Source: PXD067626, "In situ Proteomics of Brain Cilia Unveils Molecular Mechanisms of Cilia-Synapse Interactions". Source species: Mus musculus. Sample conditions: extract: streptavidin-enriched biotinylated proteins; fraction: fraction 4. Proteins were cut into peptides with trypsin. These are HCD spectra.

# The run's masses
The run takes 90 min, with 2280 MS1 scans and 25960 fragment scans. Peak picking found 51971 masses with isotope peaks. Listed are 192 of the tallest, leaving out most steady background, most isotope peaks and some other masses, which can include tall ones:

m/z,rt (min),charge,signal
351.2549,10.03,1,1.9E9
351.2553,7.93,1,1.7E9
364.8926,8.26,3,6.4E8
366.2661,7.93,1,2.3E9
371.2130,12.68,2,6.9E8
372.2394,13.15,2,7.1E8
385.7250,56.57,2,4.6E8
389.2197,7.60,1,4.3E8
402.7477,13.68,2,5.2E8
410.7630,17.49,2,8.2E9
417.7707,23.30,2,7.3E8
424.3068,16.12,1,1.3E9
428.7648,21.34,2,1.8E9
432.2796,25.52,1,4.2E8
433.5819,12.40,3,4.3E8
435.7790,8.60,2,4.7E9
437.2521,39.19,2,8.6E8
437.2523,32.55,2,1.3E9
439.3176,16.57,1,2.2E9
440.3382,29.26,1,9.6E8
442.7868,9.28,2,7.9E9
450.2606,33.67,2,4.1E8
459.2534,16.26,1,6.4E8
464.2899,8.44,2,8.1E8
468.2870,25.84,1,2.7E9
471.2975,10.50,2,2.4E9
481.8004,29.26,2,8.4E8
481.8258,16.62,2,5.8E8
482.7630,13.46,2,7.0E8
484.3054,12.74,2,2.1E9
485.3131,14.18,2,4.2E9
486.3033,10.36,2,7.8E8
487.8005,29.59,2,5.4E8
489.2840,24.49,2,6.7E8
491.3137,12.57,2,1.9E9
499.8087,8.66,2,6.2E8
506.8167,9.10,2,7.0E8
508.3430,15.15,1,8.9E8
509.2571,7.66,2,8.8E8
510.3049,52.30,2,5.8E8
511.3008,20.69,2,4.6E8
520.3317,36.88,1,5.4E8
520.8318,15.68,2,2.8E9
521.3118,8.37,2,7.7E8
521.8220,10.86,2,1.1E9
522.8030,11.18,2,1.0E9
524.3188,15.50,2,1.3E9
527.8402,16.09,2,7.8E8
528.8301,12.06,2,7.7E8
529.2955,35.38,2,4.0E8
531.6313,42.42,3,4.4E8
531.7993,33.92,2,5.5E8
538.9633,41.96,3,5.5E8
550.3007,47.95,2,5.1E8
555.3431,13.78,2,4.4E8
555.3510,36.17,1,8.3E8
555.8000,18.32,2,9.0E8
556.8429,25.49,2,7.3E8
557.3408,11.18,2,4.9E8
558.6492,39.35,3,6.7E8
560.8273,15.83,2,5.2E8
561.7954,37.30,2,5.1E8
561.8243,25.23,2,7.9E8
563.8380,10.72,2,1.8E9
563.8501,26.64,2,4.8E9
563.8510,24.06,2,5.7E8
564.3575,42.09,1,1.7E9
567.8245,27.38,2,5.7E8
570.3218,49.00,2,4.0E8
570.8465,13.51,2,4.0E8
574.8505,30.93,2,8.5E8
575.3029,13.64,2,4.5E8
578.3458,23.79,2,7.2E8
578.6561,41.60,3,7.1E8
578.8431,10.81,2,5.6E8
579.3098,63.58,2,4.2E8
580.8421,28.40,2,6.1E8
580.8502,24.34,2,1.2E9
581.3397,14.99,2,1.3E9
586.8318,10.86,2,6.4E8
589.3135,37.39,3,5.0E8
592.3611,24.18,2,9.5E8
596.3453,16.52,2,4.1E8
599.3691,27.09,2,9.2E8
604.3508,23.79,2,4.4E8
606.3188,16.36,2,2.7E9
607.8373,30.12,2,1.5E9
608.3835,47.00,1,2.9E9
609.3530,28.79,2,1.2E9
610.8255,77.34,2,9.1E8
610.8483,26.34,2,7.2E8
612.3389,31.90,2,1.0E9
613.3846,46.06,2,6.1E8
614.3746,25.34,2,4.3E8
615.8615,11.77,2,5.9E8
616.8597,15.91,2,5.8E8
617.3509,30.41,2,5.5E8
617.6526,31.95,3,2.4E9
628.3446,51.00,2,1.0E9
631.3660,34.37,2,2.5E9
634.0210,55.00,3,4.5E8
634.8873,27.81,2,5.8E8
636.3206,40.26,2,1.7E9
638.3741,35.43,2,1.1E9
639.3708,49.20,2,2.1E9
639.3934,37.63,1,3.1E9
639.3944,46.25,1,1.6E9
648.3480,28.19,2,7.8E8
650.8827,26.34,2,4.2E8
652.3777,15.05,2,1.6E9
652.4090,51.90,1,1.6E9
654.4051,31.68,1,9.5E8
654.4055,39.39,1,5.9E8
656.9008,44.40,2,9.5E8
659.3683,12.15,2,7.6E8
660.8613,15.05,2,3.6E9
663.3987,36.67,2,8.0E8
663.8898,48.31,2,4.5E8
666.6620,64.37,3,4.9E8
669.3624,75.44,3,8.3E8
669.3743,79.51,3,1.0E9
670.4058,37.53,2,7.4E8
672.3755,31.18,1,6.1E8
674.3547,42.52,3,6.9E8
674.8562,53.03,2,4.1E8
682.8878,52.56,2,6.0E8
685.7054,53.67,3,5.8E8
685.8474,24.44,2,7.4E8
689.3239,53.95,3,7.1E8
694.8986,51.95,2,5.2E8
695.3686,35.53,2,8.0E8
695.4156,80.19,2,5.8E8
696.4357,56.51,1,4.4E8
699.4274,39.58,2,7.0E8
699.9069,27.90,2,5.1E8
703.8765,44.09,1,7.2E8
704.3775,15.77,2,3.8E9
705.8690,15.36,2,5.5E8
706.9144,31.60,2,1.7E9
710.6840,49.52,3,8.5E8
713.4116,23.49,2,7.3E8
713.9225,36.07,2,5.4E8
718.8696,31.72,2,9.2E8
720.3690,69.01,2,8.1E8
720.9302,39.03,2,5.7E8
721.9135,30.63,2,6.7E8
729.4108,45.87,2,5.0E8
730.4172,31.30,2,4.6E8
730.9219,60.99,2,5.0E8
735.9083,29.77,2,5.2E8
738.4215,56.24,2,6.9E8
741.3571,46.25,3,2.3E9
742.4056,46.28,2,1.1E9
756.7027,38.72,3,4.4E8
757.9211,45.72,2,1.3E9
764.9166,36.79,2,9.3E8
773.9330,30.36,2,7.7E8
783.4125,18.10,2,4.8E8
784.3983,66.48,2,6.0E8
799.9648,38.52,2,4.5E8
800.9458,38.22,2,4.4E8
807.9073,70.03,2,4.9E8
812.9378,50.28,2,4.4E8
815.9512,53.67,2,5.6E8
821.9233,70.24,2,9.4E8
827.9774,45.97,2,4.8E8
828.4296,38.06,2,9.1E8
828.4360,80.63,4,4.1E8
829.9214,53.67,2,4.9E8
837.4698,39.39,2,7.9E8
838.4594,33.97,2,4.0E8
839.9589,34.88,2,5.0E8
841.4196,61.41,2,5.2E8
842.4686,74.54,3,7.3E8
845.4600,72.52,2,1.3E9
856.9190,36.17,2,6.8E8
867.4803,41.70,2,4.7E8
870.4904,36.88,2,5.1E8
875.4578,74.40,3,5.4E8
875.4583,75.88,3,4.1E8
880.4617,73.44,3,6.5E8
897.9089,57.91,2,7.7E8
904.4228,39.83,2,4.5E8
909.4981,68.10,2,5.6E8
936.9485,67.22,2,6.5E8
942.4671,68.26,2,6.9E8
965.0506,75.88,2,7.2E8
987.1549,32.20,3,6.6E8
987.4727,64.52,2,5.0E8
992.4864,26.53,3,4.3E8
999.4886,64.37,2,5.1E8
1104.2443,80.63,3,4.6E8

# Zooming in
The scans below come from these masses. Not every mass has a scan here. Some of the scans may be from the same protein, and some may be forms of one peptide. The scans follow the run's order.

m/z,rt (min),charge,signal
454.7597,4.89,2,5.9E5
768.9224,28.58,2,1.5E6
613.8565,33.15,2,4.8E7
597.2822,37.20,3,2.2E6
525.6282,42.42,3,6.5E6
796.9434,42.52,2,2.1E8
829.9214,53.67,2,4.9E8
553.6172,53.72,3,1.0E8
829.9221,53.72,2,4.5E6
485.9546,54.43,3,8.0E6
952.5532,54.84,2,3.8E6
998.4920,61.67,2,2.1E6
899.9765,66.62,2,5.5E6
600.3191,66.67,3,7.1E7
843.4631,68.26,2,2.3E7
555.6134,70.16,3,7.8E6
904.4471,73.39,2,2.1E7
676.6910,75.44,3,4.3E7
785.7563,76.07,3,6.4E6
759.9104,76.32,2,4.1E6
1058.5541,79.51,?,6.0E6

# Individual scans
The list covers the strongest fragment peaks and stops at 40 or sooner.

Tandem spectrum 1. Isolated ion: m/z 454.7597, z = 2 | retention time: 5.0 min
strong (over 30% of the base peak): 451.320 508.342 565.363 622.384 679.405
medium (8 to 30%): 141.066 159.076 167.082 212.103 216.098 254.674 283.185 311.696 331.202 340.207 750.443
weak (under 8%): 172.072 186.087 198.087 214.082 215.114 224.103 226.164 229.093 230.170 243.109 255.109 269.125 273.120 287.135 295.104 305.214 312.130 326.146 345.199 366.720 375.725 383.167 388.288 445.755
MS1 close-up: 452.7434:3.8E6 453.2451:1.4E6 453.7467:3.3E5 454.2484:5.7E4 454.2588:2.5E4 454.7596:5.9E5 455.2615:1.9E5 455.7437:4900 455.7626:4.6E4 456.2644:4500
Fragment matches: 451.320 is y1 +K(+304.21); 508.342 is y2 +G; 565.363 is y3 +G; 622.384 is y4 +G; 311.696 is y4²⁺; 679.405 is y5 +G; 340.207 is y5²⁺; 750.443 is y6 +A; 375.725 is y6²⁺; 159.076 is b2 +AS; 287.135 is b4 +AG; 141.066 is b2-H2O; 212.103 is b3-H2O; 269.125 is b4-H2O; 326.146 is b5-H2O; 383.167 is b6-H2O; 445.755 is p-H2O²⁺; 172.072 is int(GGG); 186.087 is int(AGG); 198.087 is int(SAG-H2O); 216.098 is int(SAG); 229.093 is int(GGGG); 243.109 is int(AGGG); 273.120 is int(SAGG); 305.214 is tag ion
Likeliest peptide: ASAGGGGK(+304.21) (confident)
From: Propionyl-CoA carboxylase alpha chain, mitochondrial (Pcca, Q91ZA3)

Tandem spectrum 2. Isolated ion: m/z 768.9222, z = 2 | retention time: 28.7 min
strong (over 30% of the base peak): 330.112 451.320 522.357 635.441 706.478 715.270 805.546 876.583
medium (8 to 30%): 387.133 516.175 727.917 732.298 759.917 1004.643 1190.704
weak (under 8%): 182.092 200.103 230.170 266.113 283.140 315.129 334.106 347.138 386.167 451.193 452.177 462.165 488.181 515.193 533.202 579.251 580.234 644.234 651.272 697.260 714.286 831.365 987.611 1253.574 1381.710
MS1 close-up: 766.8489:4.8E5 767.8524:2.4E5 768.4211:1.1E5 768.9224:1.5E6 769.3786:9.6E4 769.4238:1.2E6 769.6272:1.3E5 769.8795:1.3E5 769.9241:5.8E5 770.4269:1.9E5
Fragment matches: 451.320 is y1 +K(+304.21); 522.357 is y2 +A; 635.441 is y3 +L; 706.478 is y4 +A; 805.546 is y5 +V; 876.583 is y6 +A; 1004.643 is y7 +Q; 1190.704 is y9 +GE; 200.103 is b2 +QA; 347.138 is b3 +M(+15.99); 533.202 is b5 +GE; 732.298 is b7 +QA; 831.365 is b8 +V; 987.611 is y7-NH3; 182.092 is b2-H2O; 283.140 is b3-CH4SO; 330.112 is b3-NH3; 387.133 is b4-NH3; 515.193 is b5-H2O; 516.175 is b5-NH3; 644.234 is b6-NH3; 714.286 is b7-H2O; 715.270 is b7-NH3; 759.917 is p-H2O²⁺; 315.129 is int(GEQ); 334.106 is int(M(+15.99)GE); 386.167 is int(GEQA); 462.165 is int(M(+15.99)GEQ)
Likeliest peptide: QAM(+15.99)GEQAVALAK(+304.21) (confident)
From: Propionyl-CoA carboxylase alpha chain, mitochondrial (Pcca, Q91ZA3)

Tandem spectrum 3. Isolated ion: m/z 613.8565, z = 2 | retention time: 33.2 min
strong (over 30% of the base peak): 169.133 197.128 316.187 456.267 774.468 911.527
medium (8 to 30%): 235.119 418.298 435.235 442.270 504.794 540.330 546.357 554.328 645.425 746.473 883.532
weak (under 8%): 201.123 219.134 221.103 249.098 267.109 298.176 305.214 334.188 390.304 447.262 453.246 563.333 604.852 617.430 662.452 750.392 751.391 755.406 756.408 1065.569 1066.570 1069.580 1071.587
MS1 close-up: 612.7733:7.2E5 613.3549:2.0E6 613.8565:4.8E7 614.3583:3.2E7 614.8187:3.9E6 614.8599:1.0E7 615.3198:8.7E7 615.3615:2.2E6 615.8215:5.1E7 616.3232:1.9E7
Fragment matches: 219.134 is y2 +VT; 316.187 is y3 +P; 453.246 is y4 +H; 418.298 is b1 +(+304.21)-L; 546.357 is b2 +Q; 645.425 is b3 +V; 774.468 is b4 +E; 911.527 is b5 +H; 456.267 is b5²⁺; 504.794 is b6²⁺ +P; 554.328 is b7²⁺ +V; 201.123 is y2-H2O; 298.176 is y3-H2O; 435.235 is y4-H2O; 447.262 is b5-H2O²⁺; 390.304 is a1; 617.430 is a3; 746.473 is a4; 883.532 is a5; 604.852 is p-H2O²⁺; 169.133 is int(PV-CO); 197.128 is int(PV); 235.119 is int(HP); 249.098 is int(EH-H2O); 267.109 is int(EH); 334.188 is int(HPV); 305.214 is tag ion
Likeliest peptide: (+304.21)-LQVEHPVT (confident)
From: Propionyl-CoA carboxylase alpha chain, mitochondrial (Pcca, Q91ZA3) (or a close relative)

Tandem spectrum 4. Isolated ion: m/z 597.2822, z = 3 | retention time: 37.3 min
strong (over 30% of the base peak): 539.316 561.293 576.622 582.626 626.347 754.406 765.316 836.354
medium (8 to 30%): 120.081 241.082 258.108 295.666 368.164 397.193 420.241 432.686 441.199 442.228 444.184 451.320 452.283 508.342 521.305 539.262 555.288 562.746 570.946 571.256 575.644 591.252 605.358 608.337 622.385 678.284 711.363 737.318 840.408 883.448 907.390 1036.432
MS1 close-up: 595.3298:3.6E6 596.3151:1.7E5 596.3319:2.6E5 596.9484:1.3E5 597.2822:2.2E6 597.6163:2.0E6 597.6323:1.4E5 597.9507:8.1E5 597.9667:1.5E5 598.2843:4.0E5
Fragment matches: 444.184 is y4; 591.252 is y5 +F; 678.284 is y6 +S; 765.316 is y7 +S; 836.354 is y8 +A; 907.390 is y9 +A; 1036.432 is y10 +E; 452.283 is b1 +(+304.21)-F; 539.316 is b2 +S; 626.347 is b3 +S; 754.406 is b4 +Q; 883.448 is b5 +E; 521.305 is b2-H2O; 608.337 is b3-H2O; 258.108 is int(QE); 120.081 is imm(F)
Likeliest peptide: (+304.21)-FSSQEAASSFGD(-18.01)DR (possible); else (+304.21)-FSSQEAASSFGDD(-18.01)R (possible)
Too few site-determining ions to place the modification firmly.
From: Propionyl-CoA carboxylase alpha chain, mitochondrial (Pcca, Q91ZA3)

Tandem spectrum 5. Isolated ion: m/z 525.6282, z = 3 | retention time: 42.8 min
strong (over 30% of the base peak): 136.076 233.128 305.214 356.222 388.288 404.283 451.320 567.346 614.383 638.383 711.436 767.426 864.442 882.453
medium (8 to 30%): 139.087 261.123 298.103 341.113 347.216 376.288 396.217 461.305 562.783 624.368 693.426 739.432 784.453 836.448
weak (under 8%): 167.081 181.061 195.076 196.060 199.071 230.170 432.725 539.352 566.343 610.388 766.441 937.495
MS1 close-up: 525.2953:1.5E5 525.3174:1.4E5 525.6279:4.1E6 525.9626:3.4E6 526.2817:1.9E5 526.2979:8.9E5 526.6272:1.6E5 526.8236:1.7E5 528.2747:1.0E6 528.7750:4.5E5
Fragment matches: 451.320 is y1 +K(+304.21); 614.383 is y2 +Y; 711.436 is y3 +P; 356.222 is y3²⁺; 937.495 is y5 +ED(-18.01); 404.283 is b1 +(+304.21)-V; 567.346 is b2 +Y; 638.383 is b3 +A; 767.426 is b4 +E; 864.442 is b5 +D(-18.01); 693.426 is y3-H2O; 396.217 is y4-NH3²⁺; 376.288 is a1; 539.352 is a2; 610.388 is a3; 739.432 is a4; 836.448 is a5; 167.081 is int(D(-18.01)P-CO); 195.076 is int(D(-18.01)P); 233.128 is int(PY-CO); 261.123 is int(PY); 298.103 is int(AED(-18.01)); 136.076 is imm(Y); 305.214 is tag ion
Likeliest peptide: (+304.21)-VYAED(-18.01)PYK(+304.21) (probable)
From: Propionyl-CoA carboxylase alpha chain, mitochondrial (Pcca, Q91ZA3)

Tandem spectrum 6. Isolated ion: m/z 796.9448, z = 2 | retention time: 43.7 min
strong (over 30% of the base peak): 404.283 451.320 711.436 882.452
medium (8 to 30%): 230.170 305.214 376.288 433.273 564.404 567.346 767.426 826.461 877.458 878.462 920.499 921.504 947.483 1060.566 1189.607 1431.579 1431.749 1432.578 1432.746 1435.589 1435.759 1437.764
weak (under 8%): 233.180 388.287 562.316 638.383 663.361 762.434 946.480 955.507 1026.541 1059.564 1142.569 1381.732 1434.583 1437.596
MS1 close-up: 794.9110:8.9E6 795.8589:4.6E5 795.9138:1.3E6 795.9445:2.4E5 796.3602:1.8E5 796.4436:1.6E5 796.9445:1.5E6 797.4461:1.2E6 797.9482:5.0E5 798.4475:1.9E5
Against scan 5, this peptide measures about 18.01 Da heavier. The peaks in common include that scan's b1, b2, b3, b4, y1 and y3. Moved by the same mass: that scan's b5 to 882.452, y5 to 955.507.
Fragment matches: 451.320 is y1 +K(+304.21); 711.436 is y3 +PY; 826.461 is y4 +D; 955.507 is y5 +E; 1026.541 is y6 +A; 1189.607 is y7 +Y; 404.283 is b1 +(+304.21)-V; 567.346 is b2 +Y; 638.383 is b3 +A; 767.426 is b4 +E; 882.452 is b5 +D; 1142.569 is b7 +PY; 376.288 is a1; 305.214 is tag ion
Likeliest peptide: (+304.21)-VYAEDPYK(+304.21) (confident)
From: Propionyl-CoA carboxylase alpha chain, mitochondrial (Pcca, Q91ZA3)

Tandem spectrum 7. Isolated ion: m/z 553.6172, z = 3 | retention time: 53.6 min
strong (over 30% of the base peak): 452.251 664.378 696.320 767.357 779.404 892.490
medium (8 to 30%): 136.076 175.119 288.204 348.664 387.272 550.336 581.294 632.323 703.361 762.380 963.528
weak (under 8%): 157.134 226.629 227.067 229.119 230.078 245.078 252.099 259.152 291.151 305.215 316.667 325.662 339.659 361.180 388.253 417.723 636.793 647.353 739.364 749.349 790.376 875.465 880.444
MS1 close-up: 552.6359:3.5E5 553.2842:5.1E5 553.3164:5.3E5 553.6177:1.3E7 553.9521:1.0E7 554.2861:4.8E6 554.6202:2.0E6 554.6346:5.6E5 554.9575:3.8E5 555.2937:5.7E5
Fragment matches: 175.119 is y1 +R; 288.204 is y2 +I; 387.272 is y3 +V; 550.336 is y4 +Y; 664.378 is y5 +N; 779.404 is y6 +D; 892.490 is y7 +L; 963.528 is y8 +A; 452.251 is b1 +(+304.21)-M(+15.99); 581.294 is b2 +E; 696.320 is b3 +D; 767.357 is b4 +A; 880.444 is b5 +L; 647.353 is y5-NH3; 762.380 is y6-NH3; 875.465 is y7-NH3; 632.323 is b3-CH4SO; 703.361 is b4-CH4SO; 749.349 is b4-H2O; 739.364 is a4; 227.067 is int(ED-H2O); 229.119 is int(LD); 230.078 is int(DN); 245.078 is int(ED); 136.076 is imm(Y); 305.215 is tag ion
Likeliest peptide: (+304.21)-M(+15.99)EDALDNYVIR (confident)
From: Propionyl-CoA carboxylase alpha chain, mitochondrial (Pcca, Q91ZA3)

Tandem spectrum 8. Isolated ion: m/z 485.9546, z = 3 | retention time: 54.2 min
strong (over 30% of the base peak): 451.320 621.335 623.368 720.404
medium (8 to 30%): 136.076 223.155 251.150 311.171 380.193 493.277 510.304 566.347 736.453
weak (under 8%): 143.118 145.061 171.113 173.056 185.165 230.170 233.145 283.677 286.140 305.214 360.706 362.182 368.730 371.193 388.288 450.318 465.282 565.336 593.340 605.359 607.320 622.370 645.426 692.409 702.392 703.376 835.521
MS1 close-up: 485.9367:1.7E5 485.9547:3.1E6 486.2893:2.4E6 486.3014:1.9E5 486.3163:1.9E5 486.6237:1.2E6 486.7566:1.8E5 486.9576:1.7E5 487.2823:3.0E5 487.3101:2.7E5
Fragment matches: 451.320 is y1 +K(+304.21); 566.347 is y2 +D; 283.677 is y2²⁺; 623.368 is y3 +G; 736.453 is y4 +L; 368.730 is y4²⁺; 835.521 is y5 +V; 251.150 is b2 +HI; 380.193 is b3 +E; 493.277 is b4 +I; 621.335 is b5 +Q; 311.171 is b5²⁺; 720.404 is b6 +V; 360.706 is b6²⁺; 605.359 is y3-H2O; 362.182 is b3-H2O; 702.392 is b6-H2O; 703.376 is b6-NH3; 223.155 is a2; 465.282 is a4; 593.340 is a5; 692.409 is a6; 143.118 is int(LG-CO); 145.061 is int(GD-CO); 171.113 is int(LG); 173.056 is int(GD); 286.140 is int(LGD); 371.193 is int(EIQ); 305.214 is tag ion
Likeliest peptide: HIEIQVLGDK(+304.21) (confident)
From: Propionyl-CoA carboxylase alpha chain, mitochondrial (Pcca, Q91ZA3)

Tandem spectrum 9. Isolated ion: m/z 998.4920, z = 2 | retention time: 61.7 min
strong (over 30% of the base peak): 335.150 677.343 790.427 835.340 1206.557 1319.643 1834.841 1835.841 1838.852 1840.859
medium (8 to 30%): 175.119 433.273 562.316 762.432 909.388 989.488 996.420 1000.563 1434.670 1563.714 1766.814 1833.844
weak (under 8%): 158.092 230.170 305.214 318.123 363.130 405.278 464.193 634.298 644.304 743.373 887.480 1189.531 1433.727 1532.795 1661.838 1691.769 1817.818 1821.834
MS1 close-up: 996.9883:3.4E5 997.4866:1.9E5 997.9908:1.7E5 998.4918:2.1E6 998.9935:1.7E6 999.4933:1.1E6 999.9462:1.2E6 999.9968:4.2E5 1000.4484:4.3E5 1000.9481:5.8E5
Fragment matches: 175.119 is y1 +R; 335.150 is y2 +C(+57.02); 464.193 is y3 +E; 634.298 is y5 +AV; 909.388 is y7 +GW(+31.99); 996.420 is y8 +S; 1206.557 is y10 +PI; 1319.643 is y11 +I; 1434.670 is y12 +D; 1563.714 is y13 +E; 433.273 is b1 +(+304.21)-Q; 562.316 is b2 +E; 677.343 is b3 +D; 790.427 is b4 +I; 887.480 is b5 +P; 1000.563 is b6 +I; 1433.727 is b10; 1532.795 is b11 +V; 1661.838 is b12 +E; 158.092 is y1-NH3; 318.123 is y2-NH3; 835.340 is y6-NH3; 1189.531 is y10-NH3; 405.278 is a1; 762.432 is a4; 989.488 is p-H2O²⁺; 363.130 is int(SGW(+31.99)); 644.304 is int(PISGW(+31.99)A); 305.214 is tag ion
Likeliest peptide: (+304.21)-QEDIPISGW(+31.99)AVEC(+57.02)R (probable)
From: Propionyl-CoA carboxylase alpha chain, mitochondrial (Pcca, Q91ZA3)

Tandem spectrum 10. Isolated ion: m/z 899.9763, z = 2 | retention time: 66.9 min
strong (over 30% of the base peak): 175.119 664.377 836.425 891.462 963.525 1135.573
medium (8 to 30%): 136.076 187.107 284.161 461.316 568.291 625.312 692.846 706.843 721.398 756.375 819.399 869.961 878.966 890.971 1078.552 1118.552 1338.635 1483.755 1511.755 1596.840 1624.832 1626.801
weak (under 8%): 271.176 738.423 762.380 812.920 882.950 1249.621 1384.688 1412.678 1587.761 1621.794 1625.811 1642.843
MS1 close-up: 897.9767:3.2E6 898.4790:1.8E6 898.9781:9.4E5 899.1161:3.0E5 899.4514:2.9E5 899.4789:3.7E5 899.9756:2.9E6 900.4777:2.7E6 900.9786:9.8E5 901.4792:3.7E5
Relative to scan 7, this peptide measures about 140.11 Da heavier. Recurring here: scan 7's y1, y5 and y8. Shifted by that mass: that scan's b2 to 721.398 (b3 here), b3 to 836.425 (b4 here).
Fragment matches: 175.119 is y1 +R; 664.377 is y5; 963.525 is y8 +ALD; 1078.552 is y9 +D; 1338.635 is y11 +ME; 461.316 is b1 +(+304.21)-R; 721.398 is b3 +ME; 836.425 is b4 +D; 1135.573 is b7 +ALD; 568.291 is b7²⁺; 1249.621 is b8 +N; 625.312 is b8²⁺; 1412.678 is b9 +Y; 706.843 is b9²⁺; 1511.755 is b10 +V; 756.375 is b10²⁺; 1624.832 is b11 +I; 812.920 is b11²⁺; 271.176 is y2-NH3; 762.380 is y6-NH3; 819.399 is b4-NH3; 1118.552 is b7-NH3; 1384.688 is a9; 1483.755 is a10; 1596.840 is a11; 890.971 is p-H2O²⁺; 891.462 is p-NH3²⁺; 136.076 is imm(Y)
Likeliest peptide: (+304.21)-RMEDALDNYVIR (confident)
From: Propionyl-CoA carboxylase alpha chain, mitochondrial (Pcca, Q91ZA3)

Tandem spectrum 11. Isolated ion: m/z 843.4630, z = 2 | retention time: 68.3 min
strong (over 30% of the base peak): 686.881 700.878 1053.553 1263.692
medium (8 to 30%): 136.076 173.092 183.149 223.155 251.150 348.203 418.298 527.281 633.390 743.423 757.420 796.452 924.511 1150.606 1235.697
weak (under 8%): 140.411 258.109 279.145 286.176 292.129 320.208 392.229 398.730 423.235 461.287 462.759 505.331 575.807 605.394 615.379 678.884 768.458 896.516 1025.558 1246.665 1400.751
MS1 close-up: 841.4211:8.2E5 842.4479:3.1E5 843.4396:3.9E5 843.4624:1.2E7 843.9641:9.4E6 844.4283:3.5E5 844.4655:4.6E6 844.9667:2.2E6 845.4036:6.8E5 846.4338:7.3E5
Fragment matches: 173.092 is y2 +PG; 286.176 is y3 +L; 423.235 is y4 +H; 418.298 is b1 +(+304.21)-L; 505.331 is b2 +S; 633.390 is b3 +Q; 796.452 is b4 +Y; 924.511 is b5 +Q; 1053.553 is b6 +E; 1150.606 is b7 +P; 1263.692 is b8 +I; 1400.751 is b9 +H; 700.878 is b9²⁺; 757.420 is b10²⁺ +L; 615.379 is b3-H2O; 1246.665 is b8-NH3; 605.394 is a3; 768.458 is a4; 896.516 is a5; 1025.558 is a6; 1235.697 is a8; 223.155 is int(IH-CO); 251.150 is int(IH); 258.109 is int(QE); 292.129 is int(QY); 348.203 is int(PIH); 461.287 is int(PIHL); 136.076 is imm(Y)
Likeliest peptide: (+304.21)-LSQYQEPIHLPG (confident)
From: Propionyl-CoA carboxylase alpha chain, mitochondrial (Pcca, Q91ZA3)

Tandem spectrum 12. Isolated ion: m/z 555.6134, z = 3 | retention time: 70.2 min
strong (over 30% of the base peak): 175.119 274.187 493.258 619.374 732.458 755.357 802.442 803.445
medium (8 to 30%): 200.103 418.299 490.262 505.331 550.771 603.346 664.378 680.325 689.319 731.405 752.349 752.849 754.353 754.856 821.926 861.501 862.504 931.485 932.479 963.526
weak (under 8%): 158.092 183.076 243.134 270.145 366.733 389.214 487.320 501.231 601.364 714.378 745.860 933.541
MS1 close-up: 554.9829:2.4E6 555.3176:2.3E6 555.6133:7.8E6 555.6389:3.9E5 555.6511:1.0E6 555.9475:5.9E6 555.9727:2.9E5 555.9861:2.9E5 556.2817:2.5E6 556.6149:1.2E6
Fragment matches: 175.119 is y1 +R; 664.378 is y5; 493.258 is y8²⁺ +ALD(+21.98); 550.771 is y9²⁺ +D; 680.325 is b3 +(+304.21)-MED; 158.092 is y1-NH3
Likeliest peptide: (+304.21)-MEDALDNYVIR + a sodium ion in place of a proton (+21.982 Da) (site open) (possible)
From: Propionyl-CoA carboxylase alpha chain, mitochondrial (Pcca, Q91ZA3), if the peptide is right

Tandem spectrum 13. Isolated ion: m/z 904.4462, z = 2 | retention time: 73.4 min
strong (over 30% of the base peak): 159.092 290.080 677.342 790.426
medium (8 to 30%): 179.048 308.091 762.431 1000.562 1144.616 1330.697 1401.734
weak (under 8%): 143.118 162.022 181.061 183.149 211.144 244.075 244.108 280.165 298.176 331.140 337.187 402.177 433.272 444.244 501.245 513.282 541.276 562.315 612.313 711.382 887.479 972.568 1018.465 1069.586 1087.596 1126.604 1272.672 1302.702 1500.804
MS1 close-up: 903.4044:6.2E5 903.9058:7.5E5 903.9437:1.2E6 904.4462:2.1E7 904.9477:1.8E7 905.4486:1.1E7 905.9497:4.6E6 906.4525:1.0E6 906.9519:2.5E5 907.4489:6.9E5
Against scan 9, the neutral mass is about 188.09 Da lighter. The peaks in common include that scan's b1, b2, b3, b4, b5 and b6. Moved by the same mass: scan 9's y10 to 1018.465 (y9 here).
Fragment matches: 179.048 is y1 +C(+57.02); 308.091 is y2 +E; 1018.465 is y9; 433.272 is b1 +(+304.21)-Q; 562.315 is b2 +E; 677.342 is b3 +D; 790.426 is b4 +I; 887.479 is b5 +P; 1000.562 is b6 +I; 1087.596 is b7 +S; 1144.616 is b8 +G; 1330.697 is b9 +W; 1401.734 is b10 +A; 1500.804 is b11 +V; 290.080 is y2-H2O; 1069.586 is b7-H2O; 1126.604 is b8-H2O; 762.431 is a4; 972.568 is a6; 1302.702 is a9; 183.149 is int(IP-CO); 211.144 is int(IP); 244.108 is int(GW); 280.165 is int(PIS-H2O); 298.176 is int(PIS); 331.140 is int(SGW); 402.177 is int(SGWA); 541.276 is int(PISGW); 612.313 is int(PISGWA); 159.092 is imm(W)
Likeliest peptide: (+304.21)-QEDIPISGWAVEC(+57.02) (confident)
From: Propionyl-CoA carboxylase alpha chain, mitochondrial (Pcca, Q91ZA3)

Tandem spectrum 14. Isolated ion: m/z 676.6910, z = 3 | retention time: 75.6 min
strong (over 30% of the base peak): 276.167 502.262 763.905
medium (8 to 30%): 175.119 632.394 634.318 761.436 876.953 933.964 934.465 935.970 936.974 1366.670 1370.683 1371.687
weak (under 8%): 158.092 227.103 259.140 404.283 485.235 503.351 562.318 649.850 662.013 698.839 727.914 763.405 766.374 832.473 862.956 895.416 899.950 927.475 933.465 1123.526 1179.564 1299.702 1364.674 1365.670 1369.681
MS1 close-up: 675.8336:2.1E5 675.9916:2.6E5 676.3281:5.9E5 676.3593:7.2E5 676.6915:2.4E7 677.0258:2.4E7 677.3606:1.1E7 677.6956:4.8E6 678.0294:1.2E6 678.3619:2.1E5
Fragment matches: nothing assigned
Likeliest peptide: unidentified

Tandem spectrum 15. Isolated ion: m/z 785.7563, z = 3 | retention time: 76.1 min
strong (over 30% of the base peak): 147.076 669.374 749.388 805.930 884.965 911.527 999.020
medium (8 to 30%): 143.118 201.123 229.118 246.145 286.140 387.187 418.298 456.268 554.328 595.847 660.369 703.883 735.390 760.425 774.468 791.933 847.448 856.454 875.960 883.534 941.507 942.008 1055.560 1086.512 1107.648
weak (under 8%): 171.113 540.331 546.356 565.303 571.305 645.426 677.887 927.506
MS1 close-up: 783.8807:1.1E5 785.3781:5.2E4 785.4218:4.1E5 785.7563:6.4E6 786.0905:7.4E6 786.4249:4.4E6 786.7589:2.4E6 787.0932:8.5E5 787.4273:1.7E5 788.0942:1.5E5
Against scan 3, this peptide measures about 1128.55 Da heavier. Shared peaks include that scan's b1, b2, b3, b4, b5, b5²⁺ and b7²⁺.
Fragment matches: 147.076 is y1 +Q; 246.145 is y2 +V; 418.298 is b1 +(+304.21)-L; 546.356 is b2 +Q; 645.426 is b3 +V; 774.468 is b4 +E; 911.527 is b5 +H; 456.268 is b5²⁺; 1107.648 is b7 +PV; 554.328 is b7²⁺; 669.374 is b9²⁺ +TE; 749.388 is b10²⁺ +C(+57.02); 805.930 is b11²⁺ +I; 856.454 is b12²⁺ +T; 884.965 is b13²⁺ +G; 941.507 is b14²⁺ +L; 999.020 is b15²⁺ +D; 1055.560 is b16²⁺ +L; 229.118 is y2-NH3; 595.847 is b8-H2O²⁺; 660.369 is b9-H2O²⁺; 847.448 is b12-H2O²⁺; 875.960 is b13-H2O²⁺; 883.534 is a5; 143.118 is int(GL-CO); 171.113 is int(GL); 201.123 is int(VT); 286.140 is int(GLD); 387.187 is int(TGLD); 942.008 is b14²⁺+i
Likeliest peptide: (+304.21)-LQVEHPVTEC(+57.02)ITGLDLVQ (confident)
From: Propionyl-CoA carboxylase alpha chain, mitochondrial (Pcca, Q91ZA3)

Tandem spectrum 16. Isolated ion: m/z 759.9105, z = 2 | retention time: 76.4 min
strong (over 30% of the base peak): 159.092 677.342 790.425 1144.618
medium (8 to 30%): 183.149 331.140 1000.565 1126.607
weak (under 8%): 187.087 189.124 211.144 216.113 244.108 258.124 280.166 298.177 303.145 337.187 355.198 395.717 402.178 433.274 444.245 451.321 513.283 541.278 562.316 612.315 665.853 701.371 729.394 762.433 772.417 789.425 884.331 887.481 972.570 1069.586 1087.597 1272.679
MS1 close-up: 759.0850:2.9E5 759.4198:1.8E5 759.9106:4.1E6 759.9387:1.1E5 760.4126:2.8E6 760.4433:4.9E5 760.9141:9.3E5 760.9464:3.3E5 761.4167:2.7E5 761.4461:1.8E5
Against scan 13, the neutral mass is about 289.07 Da lighter. Shared peaks include scan 13's b1, b2, b3, b4, b5, b6, b7 and b8. Moved by the same mass: that scan's y9 to 729.394 (y7 here).
Fragment matches: 189.124 is y2 +AV; 729.394 is y7; 433.274 is b1 +(+304.21)-Q; 562.316 is b2 +E; 677.342 is b3 +D; 790.425 is b4 +I; 887.481 is b5 +P; 1000.565 is b6 +I; 1087.597 is b7 +S; 1144.618 is b8 +G; 772.417 is b4-H2O; 1069.586 is b7-H2O; 1126.607 is b8-H2O; 762.433 is a4; 972.570 is a6; 183.149 is int(IP-CO); 211.144 is int(IP); 216.113 is int(GW-CO); 244.108 is int(GW); 258.124 is int(WA); 280.166 is int(PIS-H2O); 298.177 is int(PIS); 331.140 is int(SGW); 355.198 is int(PISG); 402.178 is int(SGWA); 541.278 is int(PISGW); 612.315 is int(PISGWA); 159.092 is imm(W)
Likeliest peptide: (+304.21)-QEDIPISGWAV (confident)
From: Propionyl-CoA carboxylase alpha chain, mitochondrial (Pcca, Q91ZA3)

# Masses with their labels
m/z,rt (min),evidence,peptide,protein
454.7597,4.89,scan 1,ASAGGGGK(+304.21),Pcca
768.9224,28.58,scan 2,QAM(+15.99)GEQAVALAK(+304.21),Pcca
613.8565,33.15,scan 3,(+304.21)-LQVEHPVT,Pcca (or a close relative)
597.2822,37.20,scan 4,(+304.21)-FSSQEAASSFGD(-18.01)DR (site uncertain),Pcca
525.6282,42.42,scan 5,(+304.21)-VYAED(-18.01)PYK(+304.21),Pcca
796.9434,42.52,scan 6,(+304.21)-VYAEDPYK(+304.21),Pcca
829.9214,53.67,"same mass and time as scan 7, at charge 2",(+304.21)-M(+15.99)EDALDNYVIR,Pcca
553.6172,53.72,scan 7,(+304.21)-M(+15.99)EDALDNYVIR,Pcca
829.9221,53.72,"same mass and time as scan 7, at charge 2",(+304.21)-M(+15.99)EDALDNYVIR,Pcca
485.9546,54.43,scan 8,HIEIQVLGDK(+304.21),Pcca
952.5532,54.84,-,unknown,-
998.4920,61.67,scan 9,(+304.21)-QEDIPISGW(+31.99)AVEC(+57.02)R,Pcca
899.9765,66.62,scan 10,(+304.21)-RMEDALDNYVIR,Pcca
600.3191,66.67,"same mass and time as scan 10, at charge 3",(+304.21)-RMEDALDNYVIR,Pcca
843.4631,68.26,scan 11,(+304.21)-LSQYQEPIHLPG,Pcca
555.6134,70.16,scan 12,"(+304.21)-MEDALDNYVIR, carrying a sodium ion in place of a proton (+21.982 Da) at an undetermined site (only a guess)","Pcca, if the peptide is right"
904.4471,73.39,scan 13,(+304.21)-QEDIPISGWAVEC(+57.02),Pcca
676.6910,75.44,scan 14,unknown,-
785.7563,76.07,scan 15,(+304.21)-LQVEHPVTEC(+57.02)ITGLDLVQ,Pcca
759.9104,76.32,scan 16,(+304.21)-QEDIPISGWAV,Pcca
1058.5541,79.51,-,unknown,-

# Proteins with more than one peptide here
- Scans 1, 2, 3, 4, 5, 6, 7, 8, 9, 10, 11, 13, 15 and 16: 13 peptides of Propionyl-CoA carboxylase alpha chain, mitochondrial (Pcca, Q91ZA3). These scans cover residues 216-223, 240-253, 265-274, 310-321, 350-367, 382-403, 413-424 and 461-472 of its 724 residues. 1 of the peptides could also come from a close relative. Scan 12 may belong here too.